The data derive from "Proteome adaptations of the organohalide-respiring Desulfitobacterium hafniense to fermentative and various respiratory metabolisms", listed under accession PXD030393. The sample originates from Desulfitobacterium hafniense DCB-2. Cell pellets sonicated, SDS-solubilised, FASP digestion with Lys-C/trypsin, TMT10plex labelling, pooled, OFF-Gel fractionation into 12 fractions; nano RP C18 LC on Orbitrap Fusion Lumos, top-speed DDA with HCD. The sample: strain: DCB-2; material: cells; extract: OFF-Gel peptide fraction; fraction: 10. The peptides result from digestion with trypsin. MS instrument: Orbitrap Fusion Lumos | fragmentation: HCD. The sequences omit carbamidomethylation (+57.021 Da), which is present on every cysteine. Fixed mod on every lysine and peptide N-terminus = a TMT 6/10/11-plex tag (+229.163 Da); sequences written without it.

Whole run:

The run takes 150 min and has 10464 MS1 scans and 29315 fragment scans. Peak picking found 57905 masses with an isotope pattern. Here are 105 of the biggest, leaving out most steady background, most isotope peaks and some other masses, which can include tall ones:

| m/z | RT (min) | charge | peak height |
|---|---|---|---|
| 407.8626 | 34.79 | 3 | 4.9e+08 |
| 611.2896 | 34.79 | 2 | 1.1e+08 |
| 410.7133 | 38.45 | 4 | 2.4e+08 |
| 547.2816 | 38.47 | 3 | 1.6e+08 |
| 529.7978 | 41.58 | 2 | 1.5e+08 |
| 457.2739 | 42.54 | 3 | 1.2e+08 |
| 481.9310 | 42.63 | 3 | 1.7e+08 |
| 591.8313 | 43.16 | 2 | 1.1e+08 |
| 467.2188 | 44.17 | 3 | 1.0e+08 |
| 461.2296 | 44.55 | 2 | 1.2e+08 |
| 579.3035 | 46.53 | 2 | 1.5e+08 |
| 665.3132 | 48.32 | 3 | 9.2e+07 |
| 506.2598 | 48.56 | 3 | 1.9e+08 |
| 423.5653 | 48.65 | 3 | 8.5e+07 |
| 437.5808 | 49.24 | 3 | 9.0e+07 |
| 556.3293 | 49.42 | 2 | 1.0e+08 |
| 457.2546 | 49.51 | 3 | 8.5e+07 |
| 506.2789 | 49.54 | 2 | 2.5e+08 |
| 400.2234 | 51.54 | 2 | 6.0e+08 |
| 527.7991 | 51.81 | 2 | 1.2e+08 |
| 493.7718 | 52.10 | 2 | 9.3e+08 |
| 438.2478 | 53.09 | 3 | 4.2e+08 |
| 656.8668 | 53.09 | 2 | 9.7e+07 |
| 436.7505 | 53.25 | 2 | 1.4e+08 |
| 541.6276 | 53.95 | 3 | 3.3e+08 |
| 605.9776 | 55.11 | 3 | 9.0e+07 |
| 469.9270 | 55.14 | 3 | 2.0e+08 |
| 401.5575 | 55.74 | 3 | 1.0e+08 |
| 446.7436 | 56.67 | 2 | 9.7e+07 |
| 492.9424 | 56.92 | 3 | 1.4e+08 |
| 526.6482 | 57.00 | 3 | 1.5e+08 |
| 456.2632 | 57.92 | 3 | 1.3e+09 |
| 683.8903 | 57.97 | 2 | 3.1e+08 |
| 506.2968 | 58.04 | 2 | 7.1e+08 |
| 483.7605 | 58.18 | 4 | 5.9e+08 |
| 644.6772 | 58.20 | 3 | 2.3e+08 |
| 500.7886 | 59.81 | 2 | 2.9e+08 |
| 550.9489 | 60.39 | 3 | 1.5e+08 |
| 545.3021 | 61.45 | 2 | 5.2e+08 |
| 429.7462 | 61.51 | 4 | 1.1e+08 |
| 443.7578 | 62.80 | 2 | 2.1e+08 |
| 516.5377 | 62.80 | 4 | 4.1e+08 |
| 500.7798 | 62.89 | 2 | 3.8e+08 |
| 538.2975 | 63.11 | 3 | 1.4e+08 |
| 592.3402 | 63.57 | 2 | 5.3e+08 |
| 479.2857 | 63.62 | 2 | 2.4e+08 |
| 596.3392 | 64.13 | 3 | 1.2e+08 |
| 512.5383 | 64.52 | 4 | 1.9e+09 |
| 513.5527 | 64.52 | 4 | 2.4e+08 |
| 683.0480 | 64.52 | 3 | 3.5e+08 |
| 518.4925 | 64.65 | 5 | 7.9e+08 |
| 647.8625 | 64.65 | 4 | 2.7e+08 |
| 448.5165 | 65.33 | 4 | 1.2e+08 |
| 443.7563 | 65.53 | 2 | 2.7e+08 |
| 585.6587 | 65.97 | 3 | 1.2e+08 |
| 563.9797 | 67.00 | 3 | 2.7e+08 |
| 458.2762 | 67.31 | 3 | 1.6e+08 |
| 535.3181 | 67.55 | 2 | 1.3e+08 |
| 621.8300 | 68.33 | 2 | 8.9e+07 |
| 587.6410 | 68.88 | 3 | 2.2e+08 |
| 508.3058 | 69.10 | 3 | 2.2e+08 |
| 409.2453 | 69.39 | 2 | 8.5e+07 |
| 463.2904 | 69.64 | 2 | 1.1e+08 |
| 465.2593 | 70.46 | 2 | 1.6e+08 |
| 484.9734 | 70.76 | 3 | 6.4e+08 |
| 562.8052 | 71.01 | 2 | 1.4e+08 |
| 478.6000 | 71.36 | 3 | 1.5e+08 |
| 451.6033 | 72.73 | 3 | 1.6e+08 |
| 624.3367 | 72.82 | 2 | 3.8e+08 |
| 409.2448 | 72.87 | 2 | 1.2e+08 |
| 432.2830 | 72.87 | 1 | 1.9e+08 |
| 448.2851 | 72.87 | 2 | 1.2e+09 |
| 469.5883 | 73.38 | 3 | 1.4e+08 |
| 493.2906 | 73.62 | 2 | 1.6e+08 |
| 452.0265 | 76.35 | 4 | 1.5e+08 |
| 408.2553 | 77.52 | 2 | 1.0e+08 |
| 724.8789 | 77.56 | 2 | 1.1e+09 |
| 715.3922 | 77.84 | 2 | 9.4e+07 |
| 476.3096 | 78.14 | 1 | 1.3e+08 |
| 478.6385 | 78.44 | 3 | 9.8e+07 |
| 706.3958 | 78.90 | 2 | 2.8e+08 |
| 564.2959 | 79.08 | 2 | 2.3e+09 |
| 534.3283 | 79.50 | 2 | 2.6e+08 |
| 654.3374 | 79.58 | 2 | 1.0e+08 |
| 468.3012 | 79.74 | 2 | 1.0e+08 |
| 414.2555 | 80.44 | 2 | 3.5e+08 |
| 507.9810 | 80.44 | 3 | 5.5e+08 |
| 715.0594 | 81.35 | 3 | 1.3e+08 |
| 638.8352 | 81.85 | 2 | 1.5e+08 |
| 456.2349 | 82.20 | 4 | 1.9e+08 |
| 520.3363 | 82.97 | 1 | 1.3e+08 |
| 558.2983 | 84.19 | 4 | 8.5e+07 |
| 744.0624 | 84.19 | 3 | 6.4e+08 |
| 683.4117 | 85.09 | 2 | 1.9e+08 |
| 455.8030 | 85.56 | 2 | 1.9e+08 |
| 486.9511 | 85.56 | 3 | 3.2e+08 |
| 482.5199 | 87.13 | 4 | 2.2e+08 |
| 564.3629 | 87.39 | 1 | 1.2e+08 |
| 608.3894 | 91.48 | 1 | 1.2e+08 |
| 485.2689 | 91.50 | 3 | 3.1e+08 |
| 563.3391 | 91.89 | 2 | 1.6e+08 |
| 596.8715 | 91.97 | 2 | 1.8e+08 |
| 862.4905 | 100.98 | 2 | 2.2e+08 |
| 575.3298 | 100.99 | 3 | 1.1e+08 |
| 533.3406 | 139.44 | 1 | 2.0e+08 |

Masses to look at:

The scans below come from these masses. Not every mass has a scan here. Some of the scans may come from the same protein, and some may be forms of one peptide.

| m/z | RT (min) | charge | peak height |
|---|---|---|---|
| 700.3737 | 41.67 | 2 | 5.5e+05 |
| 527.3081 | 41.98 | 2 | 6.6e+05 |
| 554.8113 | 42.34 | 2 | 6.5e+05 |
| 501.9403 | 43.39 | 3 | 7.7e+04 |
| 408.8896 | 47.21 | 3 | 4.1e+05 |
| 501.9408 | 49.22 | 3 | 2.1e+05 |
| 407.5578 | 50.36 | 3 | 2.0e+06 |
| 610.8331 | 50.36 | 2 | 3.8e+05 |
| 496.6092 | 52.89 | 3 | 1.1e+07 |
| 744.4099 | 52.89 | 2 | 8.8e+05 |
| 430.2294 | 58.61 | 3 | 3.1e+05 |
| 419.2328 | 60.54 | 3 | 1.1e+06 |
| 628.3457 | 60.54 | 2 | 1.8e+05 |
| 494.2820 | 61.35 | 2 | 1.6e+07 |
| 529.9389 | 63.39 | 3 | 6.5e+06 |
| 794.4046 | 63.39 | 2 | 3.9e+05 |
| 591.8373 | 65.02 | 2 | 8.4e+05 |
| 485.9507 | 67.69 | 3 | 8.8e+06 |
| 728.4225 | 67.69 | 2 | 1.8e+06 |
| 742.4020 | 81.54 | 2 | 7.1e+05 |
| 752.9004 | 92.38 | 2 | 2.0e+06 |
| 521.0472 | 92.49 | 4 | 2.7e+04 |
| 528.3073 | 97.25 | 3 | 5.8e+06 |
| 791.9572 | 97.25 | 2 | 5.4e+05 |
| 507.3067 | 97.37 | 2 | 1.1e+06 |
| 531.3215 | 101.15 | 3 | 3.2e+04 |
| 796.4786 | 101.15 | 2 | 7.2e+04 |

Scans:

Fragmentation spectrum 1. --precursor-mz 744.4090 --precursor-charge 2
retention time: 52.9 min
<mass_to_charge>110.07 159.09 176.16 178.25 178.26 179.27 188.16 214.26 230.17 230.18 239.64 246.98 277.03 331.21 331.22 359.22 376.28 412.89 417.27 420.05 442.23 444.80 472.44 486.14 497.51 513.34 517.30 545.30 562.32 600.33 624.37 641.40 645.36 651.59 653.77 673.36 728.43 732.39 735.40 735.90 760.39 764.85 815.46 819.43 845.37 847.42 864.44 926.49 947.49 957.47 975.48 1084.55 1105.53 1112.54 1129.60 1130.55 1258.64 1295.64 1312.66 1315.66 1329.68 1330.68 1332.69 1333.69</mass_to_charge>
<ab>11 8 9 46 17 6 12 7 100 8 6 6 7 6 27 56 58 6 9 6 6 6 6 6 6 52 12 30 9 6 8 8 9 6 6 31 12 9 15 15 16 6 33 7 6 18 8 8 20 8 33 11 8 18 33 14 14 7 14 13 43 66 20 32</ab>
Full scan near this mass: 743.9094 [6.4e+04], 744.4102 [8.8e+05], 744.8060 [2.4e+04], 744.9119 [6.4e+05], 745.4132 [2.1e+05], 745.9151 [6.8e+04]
Labelled peaks: 230.17 [cleaved tag]; 376.28 [y1]; 359.22 [b1]; 513.34 [y2]; 815.46 [y5]; 975.48 [b6]; 1129.60 [y7]; 673.36 [b3]; 545.30 [b2]; 331.22 [a1]; 947.49 [a6]; 1112.54 [b7]; 847.42 [b5]; 760.39 [b4]; 735.90 [prec-NH3++]; 735.40 [prec-H2O++]; 517.30 [a2]; 728.43 [y4]; 110.07 [immonium H]; 1084.55 [a7]; 732.39 [a4]; 645.36 [a3]; 641.40 [y3]; 957.47 [b6-H2O]; 926.49 [y6-NH3]; 624.37 [y3-NH3]; 159.09 [immonium W]
Top hit: EWQSSQHK - 99%
Protein: DUF4367 domain-containing protein (Dhaf_3810, B8FRR6)

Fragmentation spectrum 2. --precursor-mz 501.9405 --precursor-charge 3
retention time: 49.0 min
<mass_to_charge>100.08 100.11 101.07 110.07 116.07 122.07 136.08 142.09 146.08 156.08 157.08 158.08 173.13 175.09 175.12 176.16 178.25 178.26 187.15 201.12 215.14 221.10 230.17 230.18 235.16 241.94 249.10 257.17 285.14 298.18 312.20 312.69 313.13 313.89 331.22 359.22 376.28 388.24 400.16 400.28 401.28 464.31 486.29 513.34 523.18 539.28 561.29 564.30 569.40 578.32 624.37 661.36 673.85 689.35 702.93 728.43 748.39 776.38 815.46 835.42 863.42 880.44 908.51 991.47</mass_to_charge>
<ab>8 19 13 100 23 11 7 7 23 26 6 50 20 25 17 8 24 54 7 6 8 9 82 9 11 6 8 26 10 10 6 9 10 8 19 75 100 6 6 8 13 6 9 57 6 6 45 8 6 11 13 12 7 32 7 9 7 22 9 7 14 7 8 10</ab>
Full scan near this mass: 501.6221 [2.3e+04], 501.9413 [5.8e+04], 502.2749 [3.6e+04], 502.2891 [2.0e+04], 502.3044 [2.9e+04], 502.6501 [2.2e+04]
Relative to scan 1, this peptide measures about 16.00 Da heavier. The peaks in common include scan 1's b1, y1, y2, y4 and y5. Shifted by that mass: scan 1's b2 to 561.29, b3 to 689.35, b4 to 776.38, b5 to 863.42, b6 to 991.47.
Labelled peaks: 376.28 [y1]; 110.07 [immonium H]; 230.17 [cleaved tag]; 359.22 [b1]; 513.34 [y2]; 561.29 [b2]; 689.35 [b3]; 257.17 [y2++]; 776.38 [b4]; 331.22 [a1]; 863.42 [b5]; 101.07 [immonium Q]; 624.37 [y3-NH3]; 661.36 [a3]; 991.47 [b6]; 312.69 [y3-NH3++]; 728.43 [y4]; 815.46 [y5]; 564.30 [y7-H2O++]; 748.39 [a4]; 835.42 [a5]
Top hit: EW(ox)QSSQHK - 90%
Protein: DUF4367 domain-containing protein (Dhaf_3810, B8FRR6)

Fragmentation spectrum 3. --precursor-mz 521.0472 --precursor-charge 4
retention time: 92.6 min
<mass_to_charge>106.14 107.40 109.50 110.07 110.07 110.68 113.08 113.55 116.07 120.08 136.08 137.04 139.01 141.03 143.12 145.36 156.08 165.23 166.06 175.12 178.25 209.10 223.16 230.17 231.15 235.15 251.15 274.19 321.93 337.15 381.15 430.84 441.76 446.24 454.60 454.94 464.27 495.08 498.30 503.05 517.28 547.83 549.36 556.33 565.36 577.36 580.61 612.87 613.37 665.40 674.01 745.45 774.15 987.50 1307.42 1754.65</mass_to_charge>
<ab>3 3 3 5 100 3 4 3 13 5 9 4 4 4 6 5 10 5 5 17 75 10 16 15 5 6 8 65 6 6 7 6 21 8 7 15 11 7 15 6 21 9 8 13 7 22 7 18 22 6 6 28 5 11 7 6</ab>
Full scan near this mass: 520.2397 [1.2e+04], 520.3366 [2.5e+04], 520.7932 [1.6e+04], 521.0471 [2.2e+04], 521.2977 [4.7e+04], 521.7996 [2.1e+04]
Labelled peaks: 110.07 [immonium H]; 274.19 [y2]; 745.45 [b5]; 577.36 [b3]; 517.28 [y5]; 441.76 [b6++]; 175.12 [y1]; 223.16 [HL-CO internal]; 230.17 [cleaved tag]; 498.30 [b7++]; 987.50 [y9]; 464.27 [b2]; 209.10 [AH internal]; 136.08 [immonium Y]; 547.83 [b8++]; 251.15 [HL internal]; 446.24 [y4]; 549.36 [a3]; 381.15 [HAGD internal]; 120.08 [immonium F]
Top hit: FSIPAHLVYVAHAGDVR - 99%
Protein: 5-methylthioadenosine/S-adenosylhomocysteine deaminase (mtaD, B8FRL9)

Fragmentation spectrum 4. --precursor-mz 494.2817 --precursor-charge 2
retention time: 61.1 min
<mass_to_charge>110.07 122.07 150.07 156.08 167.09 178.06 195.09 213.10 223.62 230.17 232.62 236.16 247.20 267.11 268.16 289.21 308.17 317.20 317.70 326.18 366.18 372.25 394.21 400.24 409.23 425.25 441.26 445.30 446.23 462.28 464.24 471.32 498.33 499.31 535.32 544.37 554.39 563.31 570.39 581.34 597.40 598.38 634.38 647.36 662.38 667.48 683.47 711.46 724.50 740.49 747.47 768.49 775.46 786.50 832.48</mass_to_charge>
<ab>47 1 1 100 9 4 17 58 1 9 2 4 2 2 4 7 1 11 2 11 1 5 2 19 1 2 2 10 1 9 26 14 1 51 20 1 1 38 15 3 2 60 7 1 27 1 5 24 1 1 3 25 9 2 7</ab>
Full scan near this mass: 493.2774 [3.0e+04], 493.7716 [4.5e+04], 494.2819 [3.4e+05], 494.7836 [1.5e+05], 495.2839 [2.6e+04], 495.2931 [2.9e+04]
Labelled peaks: 156.08 [y1]; 598.38 [b4-CH4SO]; 213.10 [y2]; 499.31 [b3-CH4SO]; 110.07 [immonium H]; 563.31 [b3]; 662.38 [b4]; 464.24 [b2]; 768.49 [b6-CH4SO]; 711.46 [b5-CH4SO]; 535.32 [a3]; 400.24 [b2-CH4SO]; 195.09 [y2-H2O]; 317.20 [b1]; 326.18 [y3]; 230.17 [cleaved tag]; 462.28 [prec-CH4SO++]; 775.46 [b5]; 634.38 [a4]; 289.21 [a1]; 832.48 [b6]; 747.47 [a5]; 425.25 [y4]; 308.17 [y3-H2O]; 446.23 [b2-H2O]
Top hit: SM(ox)VVLGH - 99%
Protein: Bifunctional protein GlmU (glmU, B8FY55)

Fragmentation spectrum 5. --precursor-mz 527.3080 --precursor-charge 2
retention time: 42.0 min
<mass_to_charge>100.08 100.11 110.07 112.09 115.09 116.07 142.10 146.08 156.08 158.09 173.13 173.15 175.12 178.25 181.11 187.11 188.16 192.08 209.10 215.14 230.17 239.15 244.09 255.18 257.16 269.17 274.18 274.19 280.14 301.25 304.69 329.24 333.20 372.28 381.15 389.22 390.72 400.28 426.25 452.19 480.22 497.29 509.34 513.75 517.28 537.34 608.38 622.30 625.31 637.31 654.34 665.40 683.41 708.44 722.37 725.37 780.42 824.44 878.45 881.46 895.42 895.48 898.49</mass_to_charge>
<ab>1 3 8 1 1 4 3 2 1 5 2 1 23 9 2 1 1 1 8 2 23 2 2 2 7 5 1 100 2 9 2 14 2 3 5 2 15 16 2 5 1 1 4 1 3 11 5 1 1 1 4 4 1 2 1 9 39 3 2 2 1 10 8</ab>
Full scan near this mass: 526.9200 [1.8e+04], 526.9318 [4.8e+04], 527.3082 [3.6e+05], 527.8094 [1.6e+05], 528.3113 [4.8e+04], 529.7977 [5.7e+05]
Against scan 3, this peptide measures about 1027.56 Da lighter. The peaks in common include that scan's y1, y2 and y5.
Labelled peaks: 274.19 [y2]; 780.42 [b6]; 175.12 [y1]; 230.17 [cleaved tag]; 400.28 [b2]; 390.72 [b6++]; 329.24 [b1]; 537.34 [b3]; 301.25 [a1]; 725.37 [y7]; 110.07 [immonium H]; 209.10 [AH internal]; 257.16 [y2-NH3]; 381.15 [HAGD internal]; 608.38 [b4]; 158.09 [y1-NH3]; 509.34 [a3]; 665.40 [b5]; 654.34 [y6]; 517.28 [y5]; 372.28 [a2]; 181.11 [AH-CO internal]; 304.69 [b4++]; 333.20 [b5++]; 389.22 [y3]; 280.14 [AHA internal]; 244.09 [AGD internal]; 637.31 [y6-NH3]; 112.09 [immonium R-NH3]
Top hit: VAHAGDVR - 99%
Protein: 5-methylthioadenosine/S-adenosylhomocysteine deaminase (mtaD, B8FRL9)

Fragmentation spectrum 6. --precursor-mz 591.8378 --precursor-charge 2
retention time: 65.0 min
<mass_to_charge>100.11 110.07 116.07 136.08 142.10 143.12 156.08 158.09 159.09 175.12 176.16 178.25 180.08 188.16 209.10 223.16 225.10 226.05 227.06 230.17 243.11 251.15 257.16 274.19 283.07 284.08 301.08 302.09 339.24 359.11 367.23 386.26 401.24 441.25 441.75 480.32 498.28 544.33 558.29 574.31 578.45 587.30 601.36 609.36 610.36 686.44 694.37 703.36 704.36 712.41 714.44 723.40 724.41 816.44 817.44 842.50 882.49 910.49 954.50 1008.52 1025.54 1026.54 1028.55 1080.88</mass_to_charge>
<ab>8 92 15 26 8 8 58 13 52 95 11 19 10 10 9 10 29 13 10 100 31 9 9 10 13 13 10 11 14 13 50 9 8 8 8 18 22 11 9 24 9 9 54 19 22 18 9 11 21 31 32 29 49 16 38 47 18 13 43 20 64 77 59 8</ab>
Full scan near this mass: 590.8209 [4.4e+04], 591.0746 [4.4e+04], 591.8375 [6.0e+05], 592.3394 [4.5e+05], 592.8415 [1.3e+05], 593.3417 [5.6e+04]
Labelled peaks: 230.17 [cleaved tag]; 175.12 [y1]; 110.07 [immonium H]; 159.09 [immonium W]; 367.23 [b1]; 723.40 [b4]; 574.31 [y4]; 609.36 [b3]; 480.32 [b2]; 816.44 [y6]; 339.24 [a1]; 158.09 [y1-NH3]; 703.36 [y5]; 274.19 [y2]; 257.16 [y2-NH3]
Top hit: HIENWVR - 99%
Protein: Bifunctional protein GlmU (glmU, B8FY55)

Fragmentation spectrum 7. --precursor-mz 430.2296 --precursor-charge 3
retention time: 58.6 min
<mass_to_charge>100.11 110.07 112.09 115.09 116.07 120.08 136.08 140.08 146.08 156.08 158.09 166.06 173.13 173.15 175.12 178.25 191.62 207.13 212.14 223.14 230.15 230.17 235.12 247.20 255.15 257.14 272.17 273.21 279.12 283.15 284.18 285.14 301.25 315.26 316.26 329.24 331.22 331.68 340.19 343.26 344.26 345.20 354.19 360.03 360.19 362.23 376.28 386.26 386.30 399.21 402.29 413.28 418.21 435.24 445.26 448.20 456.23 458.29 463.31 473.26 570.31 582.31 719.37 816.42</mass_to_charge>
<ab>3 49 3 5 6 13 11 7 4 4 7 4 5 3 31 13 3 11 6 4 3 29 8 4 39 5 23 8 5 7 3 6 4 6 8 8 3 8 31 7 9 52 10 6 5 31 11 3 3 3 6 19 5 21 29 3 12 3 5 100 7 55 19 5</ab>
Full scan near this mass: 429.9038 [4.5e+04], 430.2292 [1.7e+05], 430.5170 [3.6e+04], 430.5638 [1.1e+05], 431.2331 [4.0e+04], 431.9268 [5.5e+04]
Labelled peaks: 473.26 [b2]; 582.31 [y4]; 345.20 [b1]; 110.07 [immonium H]; 255.15 [y2-NH3]; 175.12 [y1]; 445.26 [a2]; 230.17 [cleaved tag]; 272.17 [y2]; 435.24 [y3]; 719.37 [y5]; 120.08 [immonium F]; 456.23 [b2-NH3]; 207.13 [PH-CO internal]; 136.08 [immonium Y]; 354.19 [b4++]; 235.12 [PH internal]; 158.09 [y1-NH3]; 283.15 [y4-NH3++]; 570.31 [b3]; 285.14 [HF internal]; 418.21 [y3-NH3]; 360.19 [y5++]; 257.14 [HF-CO internal]; 816.42 [y6]; 448.20 [HFY internal]; 112.09 [immonium R-NH3]
Top hit: DQPHFYPR - 99%
Protein: 5-methylthioadenosine/S-adenosylhomocysteine deaminase (mtaD, B8FRL9)

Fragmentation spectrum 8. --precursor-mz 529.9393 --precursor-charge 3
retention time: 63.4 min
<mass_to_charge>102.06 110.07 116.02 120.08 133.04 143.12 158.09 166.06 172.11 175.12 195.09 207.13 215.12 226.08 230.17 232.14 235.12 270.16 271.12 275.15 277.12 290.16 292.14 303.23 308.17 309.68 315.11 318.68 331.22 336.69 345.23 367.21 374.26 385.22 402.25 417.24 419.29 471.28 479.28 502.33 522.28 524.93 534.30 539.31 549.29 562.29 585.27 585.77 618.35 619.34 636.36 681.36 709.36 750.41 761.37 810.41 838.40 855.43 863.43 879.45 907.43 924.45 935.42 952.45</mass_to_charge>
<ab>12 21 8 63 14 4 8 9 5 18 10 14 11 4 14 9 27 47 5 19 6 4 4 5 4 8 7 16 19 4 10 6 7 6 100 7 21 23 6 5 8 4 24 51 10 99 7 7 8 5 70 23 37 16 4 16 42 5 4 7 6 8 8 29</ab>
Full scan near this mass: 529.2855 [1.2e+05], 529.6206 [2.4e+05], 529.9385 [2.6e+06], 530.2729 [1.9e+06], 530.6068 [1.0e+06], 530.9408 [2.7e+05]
Labelled peaks: 562.29 [b3]; 636.36 [y6]; 120.08 [immonium F]; 539.31 [y5]; 270.16 [y5++]; 838.40 [b5]; 709.36 [b4]; 952.45 [b6]; 235.12 [PH internal]; 534.30 [a3]; 681.36 [a4]; 110.07 [immonium H]; 331.22 [b1]; 175.12 [y1]; 750.41 [y7]; 810.41 [a5]; 318.68 [y6++]; 230.17 [cleaved tag]; 207.13 [PH-CO internal]; 133.04 [immonium C(cam)]; 102.06 [immonium E]; 215.12 [y2-NH3]; 195.09 [HG internal]; 345.23 [y3]; 232.14 [y2]; 158.09 [y1-NH3]; 522.28 [y5-NH3]; 935.42 [b6-NH3]; 924.45 [a6]; 585.77 [b8-NH3++ isotope]; 879.45 [y8]; 585.27 [b8-NH3++]; 374.26 [a2]; 277.12 [FE internal]; 385.22 [y4-NH3]; 303.23 [a1]; 619.34 [y6-NH3]; 292.14 [PHG internal]; 308.17 [HGL internal]
Top hit: TACFENPHGLGR - 99%
Protein: Bifunctional protein GlmU (glmU, B8FY55)

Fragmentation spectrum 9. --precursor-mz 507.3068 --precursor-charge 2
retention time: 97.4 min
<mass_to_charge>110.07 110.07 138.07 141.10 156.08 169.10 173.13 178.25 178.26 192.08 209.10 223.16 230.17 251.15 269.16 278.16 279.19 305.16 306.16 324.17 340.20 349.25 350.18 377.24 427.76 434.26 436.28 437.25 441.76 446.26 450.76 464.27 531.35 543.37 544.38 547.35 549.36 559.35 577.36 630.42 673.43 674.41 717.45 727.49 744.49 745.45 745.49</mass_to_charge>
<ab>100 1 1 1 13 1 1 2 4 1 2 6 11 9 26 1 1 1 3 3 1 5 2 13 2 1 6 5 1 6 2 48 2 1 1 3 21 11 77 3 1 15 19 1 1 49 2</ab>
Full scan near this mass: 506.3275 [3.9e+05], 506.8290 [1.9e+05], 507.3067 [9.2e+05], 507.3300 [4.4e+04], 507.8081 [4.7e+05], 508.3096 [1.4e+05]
Compared with scan 3, this peptide measures about 1067.56 Da lighter. The peaks in common include scan 3's b2, b3, b5 and b6++.
Labelled peaks: 110.07 [immonium H]; 577.36 [b3]; 745.45 [b5]; 464.27 [b2]; 269.16 [y2]; 549.36 [a3]; 717.45 [a5]; 674.41 [b4]; 377.24 [b1]; 559.35 [b3-H2O]; 230.17 [cleaved tag]; 251.15 [y2-H2O]; 446.26 [b2-H2O]; 436.28 [a2]; 437.25 [y4]; 349.25 [a1]; 306.16 [PAH internal]; 209.10 [AH internal]; 169.10 [PA internal]; 340.20 [y3]; 441.76 [b6++]; 141.10 [PA-CO internal]
Top hit: FSIPAHL - 99%
Protein: 5-methylthioadenosine/S-adenosylhomocysteine deaminase (mtaD, B8FRL9)

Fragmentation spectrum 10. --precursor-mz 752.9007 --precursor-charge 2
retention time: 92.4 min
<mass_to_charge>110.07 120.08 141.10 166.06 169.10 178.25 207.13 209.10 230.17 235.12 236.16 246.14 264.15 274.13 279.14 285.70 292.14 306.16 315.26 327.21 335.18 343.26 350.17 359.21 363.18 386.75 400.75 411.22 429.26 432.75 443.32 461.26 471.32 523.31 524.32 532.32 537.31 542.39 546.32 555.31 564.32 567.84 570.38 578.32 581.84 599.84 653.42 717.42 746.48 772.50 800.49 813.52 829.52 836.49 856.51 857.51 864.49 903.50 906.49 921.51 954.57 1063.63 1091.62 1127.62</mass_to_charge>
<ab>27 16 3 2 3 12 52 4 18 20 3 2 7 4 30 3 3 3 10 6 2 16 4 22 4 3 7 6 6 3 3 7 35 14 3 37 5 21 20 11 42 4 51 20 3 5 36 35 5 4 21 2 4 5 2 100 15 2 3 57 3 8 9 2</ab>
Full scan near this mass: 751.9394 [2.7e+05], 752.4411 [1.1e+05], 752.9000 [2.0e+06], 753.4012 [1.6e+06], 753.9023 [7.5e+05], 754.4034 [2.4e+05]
Labelled peaks: 857.51 [b6-CH4SO]; 921.51 [b6]; 570.38 [b3]; 653.42 [b4-CH4SO]; 717.42 [b4]; 471.32 [b2]; 279.14 [y2]; 110.07 [immonium H]; 800.49 [b5-CH4SO]; 542.39 [a3]; 578.32 [b8++]; 230.17 [cleaved tag]; 120.08 [immonium F]; 343.26 [b1]; 864.49 [b5]; 315.26 [a1]; 1091.62 [b8-CH4SO]; 836.49 [a5]; 350.17 [y3]; 363.18 [GPHA internal]; 292.14 [GPH internal]; 306.16 [PHA internal]; 443.32 [a2]; 954.57 [b7-CH4SO]; 903.50 [b6-H2O]
Top hit: IQVM(ox)FGPHAPY - 99%
Protein: 5-methylthioadenosine/S-adenosylhomocysteine deaminase (mtaD, B8FRL9)

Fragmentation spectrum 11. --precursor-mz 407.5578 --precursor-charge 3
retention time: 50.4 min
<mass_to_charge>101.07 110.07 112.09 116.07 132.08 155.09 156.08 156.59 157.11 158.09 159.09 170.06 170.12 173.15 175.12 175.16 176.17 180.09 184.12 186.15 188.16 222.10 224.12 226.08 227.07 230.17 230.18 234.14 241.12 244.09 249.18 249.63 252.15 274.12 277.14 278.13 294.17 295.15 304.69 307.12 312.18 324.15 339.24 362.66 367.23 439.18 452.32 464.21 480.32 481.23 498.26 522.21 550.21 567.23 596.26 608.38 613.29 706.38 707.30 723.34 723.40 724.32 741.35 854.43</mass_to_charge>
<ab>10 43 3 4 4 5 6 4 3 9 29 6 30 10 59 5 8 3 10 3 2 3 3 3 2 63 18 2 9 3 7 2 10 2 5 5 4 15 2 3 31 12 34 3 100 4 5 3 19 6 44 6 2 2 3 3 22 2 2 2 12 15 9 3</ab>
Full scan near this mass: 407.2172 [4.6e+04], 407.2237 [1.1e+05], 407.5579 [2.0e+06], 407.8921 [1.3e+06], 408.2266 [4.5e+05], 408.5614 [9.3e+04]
Labelled peaks: 367.23 [b1]; 230.17 [cleaved tag]; 175.12 [y1]; 498.26 [y3]; 110.07 [immonium H]; 339.24 [a1]; 312.18 [y2]; 159.09 [immonium W]; 613.29 [y4]; 480.32 [b2]; 295.15 [y2-NH3]; 724.32 [y5-NH3]; 324.15 [WH internal]; 723.40 [b4]; 101.07 [immonium Q]; 184.12 [b1++]; 741.35 [y5]; 158.09 [y1-NH3]; 241.12 [y3-NH3++]; 481.23 [y3-NH3]; 452.32 [a2]; 294.17 [y2-H2O]; 439.18 [DWH internal]; 156.59 [y2++]; 244.09 [QD internal]; 596.26 [y4-NH3]; 854.43 [y6]; 608.38 [b3]; 112.09 [immonium R-NH3]; 362.66 [y5-NH3++]; 157.11 [y1-H2O]; 304.69 [b3++]; 567.23 [QDWH internal]; 706.38 [b4-NH3]; 723.34 [y5-H2O]; 249.63 [y3++]
Top hit: HLQDWHR - 99%
Protein: Acetyl-coenzyme A synthetase (acsA, B8FTY5)

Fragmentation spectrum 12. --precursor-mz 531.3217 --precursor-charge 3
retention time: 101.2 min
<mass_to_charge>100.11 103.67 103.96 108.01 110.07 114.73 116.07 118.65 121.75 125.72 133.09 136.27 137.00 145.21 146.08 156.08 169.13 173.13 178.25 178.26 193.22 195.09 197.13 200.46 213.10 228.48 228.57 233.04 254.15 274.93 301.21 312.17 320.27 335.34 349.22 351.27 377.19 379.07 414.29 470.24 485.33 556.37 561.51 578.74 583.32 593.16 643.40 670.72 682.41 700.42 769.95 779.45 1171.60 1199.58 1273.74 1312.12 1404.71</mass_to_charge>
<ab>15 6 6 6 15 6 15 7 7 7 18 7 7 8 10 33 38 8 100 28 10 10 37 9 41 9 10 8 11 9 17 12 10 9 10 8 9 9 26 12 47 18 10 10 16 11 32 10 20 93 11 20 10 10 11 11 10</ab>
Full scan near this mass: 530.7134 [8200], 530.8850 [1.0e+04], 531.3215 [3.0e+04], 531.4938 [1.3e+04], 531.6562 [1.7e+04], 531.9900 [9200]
Labelled peaks: 700.42 [b6]; 485.33 [b3]; 213.10 [y2]; 169.13 [PV-CO internal]; 197.13 [PV internal]; 156.08 [y1]; 643.40 [b5]; 414.29 [b2]; 779.45 [y8]; 682.41 [b6-H2O]; 556.37 [b4]; 301.21 [b1]; 583.32 [y6]; 110.07 [immonium H]; 470.24 [y5]; 312.17 [y3]; 1273.74 [y14-H2O]; 195.09 [y2-H2O]
Top hit: AIAASGIPVISAVGH - 99%
Protein: Exodeoxyribonuclease 7 large subunit (xseA, Q24V00)

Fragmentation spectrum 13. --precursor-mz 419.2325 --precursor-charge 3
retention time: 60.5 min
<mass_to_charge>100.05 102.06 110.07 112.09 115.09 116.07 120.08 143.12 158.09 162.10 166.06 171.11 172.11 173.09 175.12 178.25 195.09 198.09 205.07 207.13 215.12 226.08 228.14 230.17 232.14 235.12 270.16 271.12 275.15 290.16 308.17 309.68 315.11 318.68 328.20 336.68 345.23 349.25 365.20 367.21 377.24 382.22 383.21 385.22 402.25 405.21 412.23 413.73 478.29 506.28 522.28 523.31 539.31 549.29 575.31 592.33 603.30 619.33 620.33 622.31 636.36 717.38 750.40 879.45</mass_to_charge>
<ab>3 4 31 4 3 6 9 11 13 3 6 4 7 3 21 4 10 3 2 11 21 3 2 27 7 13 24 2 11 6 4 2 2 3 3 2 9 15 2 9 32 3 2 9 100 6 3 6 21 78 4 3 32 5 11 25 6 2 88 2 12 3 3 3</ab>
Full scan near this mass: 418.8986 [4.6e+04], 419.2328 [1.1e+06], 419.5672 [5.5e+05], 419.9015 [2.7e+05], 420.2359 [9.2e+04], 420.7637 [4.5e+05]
Against scan 8, the neutral mass is about 332.12 Da lighter. The peaks in common include scan 8's y2, y3, y5, y5++, y6, y6++, y7 and y8. Shifted by that mass: that scan's b4 to 377.24 (b1 here), b5 to 506.28 (b2 here), b6 to 620.33 (b3 here).
Labelled peaks: 402.25 [y4]; 620.33 [b3]; 506.28 [b2]; 539.31 [y5]; 377.24 [b1]; 110.07 [immonium H]; 230.17 [cleaved tag]; 592.33 [a3]; 270.16 [y5++]; 215.12 [y2-NH3]; 478.29 [a2]; 175.12 [y1]; 349.25 [a1]; 158.09 [y1-NH3]; 235.12 [PH internal]; 636.36 [y6]; 143.12 [GL-CO internal]; 207.13 [PH-CO internal]; 195.09 [HG internal]; 120.08 [immonium F]; 345.23 [y3]; 385.22 [y4-NH3]; 232.14 [y2]; 603.30 [b3-NH3]; 171.11 [GL internal]; 308.17 [HGL internal]; 522.28 [y5-NH3]; 112.09 [immonium R-NH3]; 102.06 [immonium E]; 318.68 [y6++]; 328.20 [y3-NH3]; 717.38 [b4]; 750.40 [y7]; 879.45 [y8]; 228.14 [GLG internal]; 365.20 [HGLG internal]; 619.33 [y6-NH3]
Top hit: FENPHGLGR - 99%
Protein: Bifunctional protein GlmU (glmU, B8FY55)

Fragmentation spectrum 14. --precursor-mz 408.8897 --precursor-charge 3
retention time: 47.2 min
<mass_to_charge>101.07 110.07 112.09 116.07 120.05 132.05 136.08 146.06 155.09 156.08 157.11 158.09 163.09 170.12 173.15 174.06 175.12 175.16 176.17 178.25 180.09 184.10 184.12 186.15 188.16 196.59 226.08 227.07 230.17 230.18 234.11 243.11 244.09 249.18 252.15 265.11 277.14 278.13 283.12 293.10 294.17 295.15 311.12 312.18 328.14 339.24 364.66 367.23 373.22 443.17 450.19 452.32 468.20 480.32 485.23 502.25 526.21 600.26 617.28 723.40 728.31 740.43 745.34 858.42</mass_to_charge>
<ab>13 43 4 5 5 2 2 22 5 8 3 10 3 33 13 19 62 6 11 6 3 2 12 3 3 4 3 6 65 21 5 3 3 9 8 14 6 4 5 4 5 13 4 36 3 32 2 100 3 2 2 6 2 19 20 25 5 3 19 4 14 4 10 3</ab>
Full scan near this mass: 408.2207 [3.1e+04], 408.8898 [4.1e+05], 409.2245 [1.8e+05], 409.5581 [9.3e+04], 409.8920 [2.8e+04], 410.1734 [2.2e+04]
Against scan 11, this peptide measures about 4.00 Da heavier. Recurring here: that scan's b1, b1++, b2, b4, y1 and y2. Shifted by that mass: scan 11's y3 to 502.25, y4 to 617.28, y5 to 745.34, y6 to 858.42.
Labelled peaks: 367.23 [b1]; 230.17 [cleaved tag]; 175.12 [y1]; 110.07 [immonium H]; 312.18 [y2]; 339.24 [a1]; 502.25 [y3]; 485.23 [y3-NH3]; 617.28 [y4]; 480.32 [b2]; 728.31 [y5-NH3]; 101.07 [immonium Q]; 295.15 [y2-NH3]; 184.12 [b1++]; 158.09 [y1-NH3]; 745.34 [y5]; 452.32 [a2]; 294.17 [y2-H2O]; 112.09 [immonium R-NH3]; 723.40 [b4]; 600.26 [y4-NH3]; 328.14 [W(kyn)H internal]; 858.42 [y6]; 157.11 [y1-H2O]; 244.09 [QD internal]; 443.17 [DW(kyn)H internal]; 364.66 [y5-NH3++]
Top hit: HLQDW(kyn)HR - 90%
Protein: Acetyl-coenzyme A synthetase (acsA, B8FTY5)

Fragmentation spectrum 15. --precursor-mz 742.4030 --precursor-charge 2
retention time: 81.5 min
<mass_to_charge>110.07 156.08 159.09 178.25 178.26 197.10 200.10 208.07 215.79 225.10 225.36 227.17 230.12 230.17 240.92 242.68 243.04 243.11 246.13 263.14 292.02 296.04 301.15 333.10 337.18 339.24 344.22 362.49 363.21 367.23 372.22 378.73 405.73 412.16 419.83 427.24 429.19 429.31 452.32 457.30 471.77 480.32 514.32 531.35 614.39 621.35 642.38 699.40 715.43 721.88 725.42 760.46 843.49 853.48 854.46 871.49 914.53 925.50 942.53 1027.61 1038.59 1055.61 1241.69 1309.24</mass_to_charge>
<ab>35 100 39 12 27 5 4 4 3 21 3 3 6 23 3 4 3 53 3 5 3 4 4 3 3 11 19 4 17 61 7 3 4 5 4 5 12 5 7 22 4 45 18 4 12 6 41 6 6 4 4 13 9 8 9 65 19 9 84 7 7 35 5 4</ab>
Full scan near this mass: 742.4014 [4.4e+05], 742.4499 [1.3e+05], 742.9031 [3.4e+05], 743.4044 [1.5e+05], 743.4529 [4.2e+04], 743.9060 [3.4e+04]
Labelled peaks: 156.08 [y1]; 942.53 [b7]; 871.49 [b6]; 243.11 [y2]; 642.38 [b4]; 159.09 [immonium W]; 110.07 [immonium H]; 1055.61 [b8]; 230.17 [cleaved tag]; 457.30 [b2]; 225.10 [y2-H2O]; 344.22 [b1]; 914.53 [a7]; 514.32 [b3]; 429.19 [y3]; 614.39 [a4]; 925.50 [b7-NH3]; 854.46 [b6-NH3]; 843.49 [a6]; 853.48 [b6-H2O]; 1027.61 [a8]; 1038.59 [b8-NH3]; 230.12 [QT internal]; 1241.69 [b9]; 429.31 [a2]; 725.42 [b5-H2O]; 200.10 [QA internal]; 301.15 [TQA internal]
Top hit: NLGQTQAIWSH - 99%
Protein: DUF4367 domain-containing protein (Dhaf_3810, B8FRR6)

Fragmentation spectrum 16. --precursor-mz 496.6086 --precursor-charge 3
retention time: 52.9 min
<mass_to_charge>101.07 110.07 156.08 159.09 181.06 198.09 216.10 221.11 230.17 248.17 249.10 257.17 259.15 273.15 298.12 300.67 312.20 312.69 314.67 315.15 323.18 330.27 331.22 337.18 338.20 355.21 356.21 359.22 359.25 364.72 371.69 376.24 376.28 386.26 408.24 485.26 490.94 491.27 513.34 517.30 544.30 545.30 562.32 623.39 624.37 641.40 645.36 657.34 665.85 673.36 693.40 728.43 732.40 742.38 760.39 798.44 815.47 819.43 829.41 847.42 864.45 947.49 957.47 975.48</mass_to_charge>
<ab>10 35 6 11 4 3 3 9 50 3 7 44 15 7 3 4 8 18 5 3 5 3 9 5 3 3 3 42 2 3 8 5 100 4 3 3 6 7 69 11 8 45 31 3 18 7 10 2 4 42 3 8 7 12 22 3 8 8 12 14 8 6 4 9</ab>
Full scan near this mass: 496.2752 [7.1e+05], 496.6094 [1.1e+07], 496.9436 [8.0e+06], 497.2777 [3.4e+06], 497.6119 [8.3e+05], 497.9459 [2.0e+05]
Same neutral mass as scan 1, in a different charge state and at about the same time. The peaks in common include that scan's b4, b5, b6, y1, y2, y3, y4 and y5.
Labelled peaks: 376.28 [y1]; 513.34 [y2]; 230.17 [cleaved tag]; 545.30 [b2]; 257.17 [y2++]; 359.22 [b1]; 673.36 [b3]; 110.07 [immonium H]; 760.39 [b4]; 624.37 [y3-NH3]; 312.69 [y3-NH3++]; 847.42 [b5]; 742.38 [b4-H2O]; 829.41 [b5-H2O]; 159.09 [immonium W]; 517.30 [a2]; 101.07 [immonium Q]; 645.36 [a3]; 331.22 [a1]; 975.48 [b6]; 819.43 [a5]; 815.47 [y5]; 728.43 [y4]; 641.40 [y3]; 491.27 [prec-NH3+++ isotope]; 732.40 [a4]; 947.49 [a6]; 490.94 [prec-NH3+++]; 957.47 [b6-H2O]; 623.39 [y3-H2O]; 356.21 [y4-NH3++]; 315.15 [WQ internal]; 216.10 [QS internal]; 408.24 [y5++]; 198.09 [QS-H2O internal]; 364.72 [y4++]; 798.44 [y5-NH3]; 359.25 [y1-NH3]
Top hit: EWQSSQHK - 99%
Protein: DUF4367 domain-containing protein (Dhaf_3810, B8FRR6)

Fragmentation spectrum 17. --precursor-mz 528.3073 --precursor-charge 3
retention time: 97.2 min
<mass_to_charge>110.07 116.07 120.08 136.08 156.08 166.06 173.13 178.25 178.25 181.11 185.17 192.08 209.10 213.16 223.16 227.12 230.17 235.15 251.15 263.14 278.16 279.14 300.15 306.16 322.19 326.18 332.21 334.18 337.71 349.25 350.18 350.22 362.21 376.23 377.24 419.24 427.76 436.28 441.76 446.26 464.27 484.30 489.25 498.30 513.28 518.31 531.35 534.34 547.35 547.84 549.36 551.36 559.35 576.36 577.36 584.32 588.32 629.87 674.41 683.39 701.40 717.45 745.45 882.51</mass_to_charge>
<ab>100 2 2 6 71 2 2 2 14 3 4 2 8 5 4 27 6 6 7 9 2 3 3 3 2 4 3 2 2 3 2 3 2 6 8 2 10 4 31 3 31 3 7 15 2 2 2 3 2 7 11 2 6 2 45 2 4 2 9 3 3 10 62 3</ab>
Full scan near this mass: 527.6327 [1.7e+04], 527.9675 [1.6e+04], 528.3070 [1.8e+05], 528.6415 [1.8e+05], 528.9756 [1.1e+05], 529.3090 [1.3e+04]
Relative to scan 3, this peptide measures about 498.26 Da lighter. Recurring here: that scan's b2, b3, b5, b6++, b7++ and b8++. Moved by the same mass: that scan's y9 to 489.25 (y4 here).
Labelled peaks: 110.07 [immonium H]; 156.08 [y1]; 745.45 [b5]; 577.36 [b3]; 441.76 [b6++]; 464.27 [b2]; 227.12 [y2]; 498.30 [b7++]; 549.36 [a3]; 717.45 [a5]; 263.14 [VY internal]; 674.41 [b4]; 377.24 [b1]; 209.10 [y2-H2O]; 547.84 [b8++]; 489.25 [y4]; 251.15 [HL internal]; 230.17 [cleaved tag]; 376.23 [LVY internal]; 136.08 [immonium Y]; 559.35 [b3-H2O]; 235.15 [VY-CO internal]; 213.16 [LV internal]; 436.28 [a2]; 223.16 [HL-CO internal]; 588.32 [y5]; 185.17 [LV-CO internal]; 326.18 [y3]; 446.26 [b2-H2O]; 701.40 [y6]; 306.16 [PAH internal]; 349.25 [a1]; 350.22 [HLV internal]; 882.51 [b6]; 362.21 [VYV internal]; 419.24 [IPAH internal]; 518.31 [PAHLV internal]; 334.18 [YVA internal]; 513.28 [HLVY internal]; 322.19 [AHL internal]; 120.08 [immonium F]
Top hit: FSIPAHLVYVAH - 99%
Protein: 5-methylthioadenosine/S-adenosylhomocysteine deaminase (mtaD, B8FRL9)

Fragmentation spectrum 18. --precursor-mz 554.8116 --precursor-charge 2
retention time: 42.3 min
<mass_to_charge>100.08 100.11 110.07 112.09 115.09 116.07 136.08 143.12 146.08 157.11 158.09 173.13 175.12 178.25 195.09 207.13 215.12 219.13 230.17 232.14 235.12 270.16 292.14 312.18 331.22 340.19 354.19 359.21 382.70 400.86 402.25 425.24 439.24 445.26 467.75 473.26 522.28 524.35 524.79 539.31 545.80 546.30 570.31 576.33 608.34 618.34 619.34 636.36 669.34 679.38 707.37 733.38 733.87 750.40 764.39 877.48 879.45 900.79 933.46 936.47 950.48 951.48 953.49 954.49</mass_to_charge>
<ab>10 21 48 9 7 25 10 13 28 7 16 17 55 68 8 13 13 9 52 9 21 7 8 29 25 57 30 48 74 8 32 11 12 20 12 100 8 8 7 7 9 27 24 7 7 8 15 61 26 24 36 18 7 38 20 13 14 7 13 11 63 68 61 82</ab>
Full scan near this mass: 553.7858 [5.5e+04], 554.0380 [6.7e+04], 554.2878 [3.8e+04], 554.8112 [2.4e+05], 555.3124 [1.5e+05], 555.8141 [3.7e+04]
Against scan 13, the neutral mass is about 147.07 Da lighter. Recurring here: that scan's y1, y2, y4, y5, y5++, y6 and y7. Shifted by that mass: that scan's b2 to 359.21 (b1 here), b3 to 473.26 (b2 here), b4 to 570.31 (b3 here).
Labelled peaks: 473.26 [b2]; 382.70 [b5++]; 636.36 [y6]; 175.12 [y1]; 230.17 [cleaved tag]; 359.21 [b1]; 110.07 [immonium H]; 750.40 [y7]; 707.37 [b4]; 402.25 [y4]; 354.19 [b4++]; 546.30 [prec-NH3++]; 331.22 [a1]; 570.31 [b3]; 679.38 [a4]; 235.12 [PH internal]; 764.39 [b5]; 445.26 [a2]; 733.38 [y7-NH3]; 158.09 [y1-NH3]; 619.34 [y6-NH3]; 215.12 [y2-NH3]; 207.13 [PH-CO internal]; 877.48 [b6]; 467.75 [b7++]; 439.24 [b6++]; 545.80 [prec-H2O++]; 112.09 [immonium R-NH3]; 232.14 [y2]; 292.14 [PHG internal]; 522.28 [y5-NH3]; 195.09 [HG internal]; 157.11 [y1-H2O]; 270.16 [y5++]; 539.31 [y5]
Top hit: ENPHGLGR - 99%
Protein: Bifunctional protein GlmU (glmU, B8FY55)

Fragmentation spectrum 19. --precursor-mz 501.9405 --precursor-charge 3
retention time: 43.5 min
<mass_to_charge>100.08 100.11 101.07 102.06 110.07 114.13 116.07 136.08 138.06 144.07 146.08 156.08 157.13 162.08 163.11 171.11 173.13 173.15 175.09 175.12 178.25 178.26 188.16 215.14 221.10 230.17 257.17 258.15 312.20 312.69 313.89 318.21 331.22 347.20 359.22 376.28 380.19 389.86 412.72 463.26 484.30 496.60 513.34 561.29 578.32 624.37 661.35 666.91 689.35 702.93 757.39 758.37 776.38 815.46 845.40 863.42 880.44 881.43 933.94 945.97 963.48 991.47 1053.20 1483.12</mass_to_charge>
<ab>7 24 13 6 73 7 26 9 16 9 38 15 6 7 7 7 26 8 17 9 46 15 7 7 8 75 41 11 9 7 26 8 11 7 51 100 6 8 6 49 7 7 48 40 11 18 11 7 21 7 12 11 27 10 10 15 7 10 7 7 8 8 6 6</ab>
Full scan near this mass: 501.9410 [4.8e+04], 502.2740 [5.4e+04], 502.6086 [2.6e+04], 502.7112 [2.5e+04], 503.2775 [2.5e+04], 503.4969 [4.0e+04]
Same precursor as scan 2, but 6 min earlier. Shared peaks include scan 2's b3, b4, b5, b6, y1, y2, y2++ and y5.
Labelled peaks: 376.28 [y1]; 230.17 [cleaved tag]; 110.07 [immonium H]; 359.22 [b1]; 463.26 [y6-H2O++]; 513.34 [y2]; 257.17 [y2++]; 561.29 [b2]; 776.38 [b4]; 689.35 [b3]; 624.37 [y3-NH3]; 863.42 [b5]; 101.07 [immonium Q]; 331.22 [a1]; 758.37 [b4-H2O]; 661.35 [a3]; 845.40 [b5-H2O]; 815.46 [y5]; 991.47 [b6]; 963.48 [a6]; 312.69 [y3-NH3++]; 102.06 [immonium E]
Top hit: EW(ox)QSSQHK - 90%
Protein: DUF4367 domain-containing protein (Dhaf_3810, B8FRR6)

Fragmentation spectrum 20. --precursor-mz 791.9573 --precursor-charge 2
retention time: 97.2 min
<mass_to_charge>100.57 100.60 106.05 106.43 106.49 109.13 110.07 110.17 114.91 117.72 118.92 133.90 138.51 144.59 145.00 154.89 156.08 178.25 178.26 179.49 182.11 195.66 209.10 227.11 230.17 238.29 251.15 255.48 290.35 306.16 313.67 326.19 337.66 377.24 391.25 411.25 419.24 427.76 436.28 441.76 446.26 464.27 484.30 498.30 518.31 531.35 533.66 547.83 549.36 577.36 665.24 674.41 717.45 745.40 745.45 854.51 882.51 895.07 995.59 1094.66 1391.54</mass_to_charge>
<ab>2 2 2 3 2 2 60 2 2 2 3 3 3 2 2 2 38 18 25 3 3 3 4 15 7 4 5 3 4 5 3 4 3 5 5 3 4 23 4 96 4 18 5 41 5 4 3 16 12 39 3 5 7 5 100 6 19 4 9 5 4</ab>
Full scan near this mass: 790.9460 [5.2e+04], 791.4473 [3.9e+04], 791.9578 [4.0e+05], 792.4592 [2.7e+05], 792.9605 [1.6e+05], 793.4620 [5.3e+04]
The same neutral mass as scan 17, in a different charge state and at about the same time. Recurring here: scan 17's b5, b6, b6++, b7++, b8++, y1, y2 and y3.
Labelled peaks: 745.45 [b5]; 441.76 [b6++]; 110.07 [immonium H]; 498.30 [b7++]; 577.36 [b3]; 156.08 [y1]; 882.51 [b6]; 464.27 [b2]; 547.83 [b8++]; 227.11 [y2]; 549.36 [a3]; 995.59 [b7]; 717.45 [a5]; 230.17 [cleaved tag]; 854.51 [a6]; 1094.66 [b8]; 251.15 [HL internal]; 674.41 [b4]; 377.24 [b1]; 306.16 [PAH internal]; 518.31 [PAHLV internal]; 446.26 [b2-H2O]; 419.24 [IPAH internal]; 209.10 [y2-H2O]; 326.19 [y3]; 436.28 [a2]
Top hit: FSIPAHLVYVAH - 99%
Protein: 5-methylthioadenosine/S-adenosylhomocysteine deaminase (mtaD, B8FRL9)

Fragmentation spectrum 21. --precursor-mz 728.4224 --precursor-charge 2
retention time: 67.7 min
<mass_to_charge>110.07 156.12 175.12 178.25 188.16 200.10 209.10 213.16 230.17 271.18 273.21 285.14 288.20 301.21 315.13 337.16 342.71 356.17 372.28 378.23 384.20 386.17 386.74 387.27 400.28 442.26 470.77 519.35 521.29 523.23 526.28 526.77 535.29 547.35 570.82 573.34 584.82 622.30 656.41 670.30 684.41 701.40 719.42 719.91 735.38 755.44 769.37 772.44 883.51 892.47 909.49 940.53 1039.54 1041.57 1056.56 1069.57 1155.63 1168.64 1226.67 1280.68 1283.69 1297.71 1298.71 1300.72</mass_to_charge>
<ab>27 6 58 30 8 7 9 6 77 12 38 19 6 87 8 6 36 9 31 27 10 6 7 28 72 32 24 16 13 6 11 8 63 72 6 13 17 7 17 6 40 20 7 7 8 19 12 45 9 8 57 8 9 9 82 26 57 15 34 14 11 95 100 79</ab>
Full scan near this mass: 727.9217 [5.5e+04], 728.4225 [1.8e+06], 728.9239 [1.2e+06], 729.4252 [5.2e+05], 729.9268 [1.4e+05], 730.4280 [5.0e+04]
Labelled peaks: 301.21 [b1]; 1056.56 [y9]; 230.17 [cleaved tag]; 400.28 [b2]; 547.35 [b3]; 535.29 [b8++]; 175.12 [y1]; 1155.63 [y10]; 909.49 [y8]; 772.44 [y7]; 684.41 [b4]; 273.21 [a1]; 442.26 [b6++]; 372.28 [a2]; 387.27 [y3]; 110.07 [immonium H]; 378.23 [b5++]; 1069.57 [b8]; 470.77 [b7++]; 701.40 [y6]; 755.44 [b5]; 285.14 [FH internal]; 656.41 [a4]; 584.82 [b9++]; 519.35 [a3]; 1168.64 [b9]; 573.34 [y5]; 271.18 [y2-NH3]; 526.28 [b8-H2O++]; 384.20 [VFH internal]; 1041.57 [a8]; 209.10 [HA internal]; 356.17 [FHA internal]; 1039.54 [y9-NH3]; 883.51 [b6]; 892.47 [y8-NH3]; 940.53 [b7]; 315.13 [QGE internal]; 526.77 [b8-NH3++]; 719.91 [prec-NH3++]; 200.10 [AQ internal]; 719.42 [prec-H2O++]; 337.16 [HAQ internal]; 288.20 [y2]; 213.16 [VI internal]; 386.17 [AQGE internal]
Top hit: AVFHAQGEVIR - 99%
Protein: Bifunctional protein GlmU (glmU, B8FY55)

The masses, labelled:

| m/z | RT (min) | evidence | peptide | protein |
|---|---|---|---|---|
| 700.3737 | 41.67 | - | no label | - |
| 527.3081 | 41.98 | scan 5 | VAHAGDVR | mtaD |
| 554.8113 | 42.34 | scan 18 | ENPHGLGR | glmU |
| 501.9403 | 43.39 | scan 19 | EW(ox)QSSQHK | DUF4367 domain-containing protein (B8FRR6) |
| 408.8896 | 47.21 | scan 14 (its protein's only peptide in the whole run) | HLQDW(kyn)HR | acsA (rests on one peptide) |
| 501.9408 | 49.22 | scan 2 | EW(ox)QSSQHK | DUF4367 domain-containing protein (B8FRR6) |
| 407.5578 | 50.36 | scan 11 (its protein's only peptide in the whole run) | HLQDWHR | acsA (rests on one peptide) |
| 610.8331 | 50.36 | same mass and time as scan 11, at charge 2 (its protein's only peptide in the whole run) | HLQDWHR | acsA (rests on one peptide) |
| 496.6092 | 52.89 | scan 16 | EWQSSQHK | DUF4367 domain-containing protein (B8FRR6) |
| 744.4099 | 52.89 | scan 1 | EWQSSQHK | DUF4367 domain-containing protein (B8FRR6) |
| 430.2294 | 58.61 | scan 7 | DQPHFYPR | mtaD |
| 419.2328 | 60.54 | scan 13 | FENPHGLGR | glmU |
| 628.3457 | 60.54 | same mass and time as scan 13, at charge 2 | FENPHGLGR | glmU |
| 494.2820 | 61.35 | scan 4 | SM(ox)VVLGH | glmU |
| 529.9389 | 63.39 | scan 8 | TACFENPHGLGR | glmU |
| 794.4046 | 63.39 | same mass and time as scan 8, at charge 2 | TACFENPHGLGR | glmU |
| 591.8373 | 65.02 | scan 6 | HIENWVR | glmU |
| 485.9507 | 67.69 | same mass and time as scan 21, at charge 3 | AVFHAQGEVIR | glmU |
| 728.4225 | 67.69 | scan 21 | AVFHAQGEVIR | glmU |
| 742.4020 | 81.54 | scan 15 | NLGQTQAIWSH | DUF4367 domain-containing protein (B8FRR6) |
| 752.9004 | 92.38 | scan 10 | IQVM(ox)FGPHAPY | mtaD |
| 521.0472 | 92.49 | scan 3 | FSIPAHLVYVAHAGDVR | mtaD |
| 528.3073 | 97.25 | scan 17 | FSIPAHLVYVAH | mtaD |
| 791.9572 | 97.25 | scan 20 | FSIPAHLVYVAH | mtaD |
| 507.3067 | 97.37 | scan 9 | FSIPAHL | mtaD |
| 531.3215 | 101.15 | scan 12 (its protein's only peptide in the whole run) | AIAASGIPVISAVGH | xseA (rests on one peptide) |
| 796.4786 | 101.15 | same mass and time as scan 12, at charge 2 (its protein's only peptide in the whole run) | AIAASGIPVISAVGH | xseA (rests on one peptide) |

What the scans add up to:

- Scans 1, 2, 15, 16 and 19: 2 peptides of DUF4367 domain-containing protein (Dhaf_3810, B8FRR6). These scans cover residues 89-96 and 255-265 of its 289 residues.
- Scans 3, 5, 7, 9, 10, 17 and 20: 6 peptides of 5-methylthioadenosine/S-adenosylhomocysteine deaminase (mtaD, B8FRL9). These scans cover residues 178-188 and 369-393 of its 431 residues.
- Scans 4, 6, 8, 13, 18 and 21: 6 peptides of Bifunctional protein GlmU (glmU, B8FY55). These scans cover residues 49-55, 129-140, 202-212 and 443-449 of its 453 residues.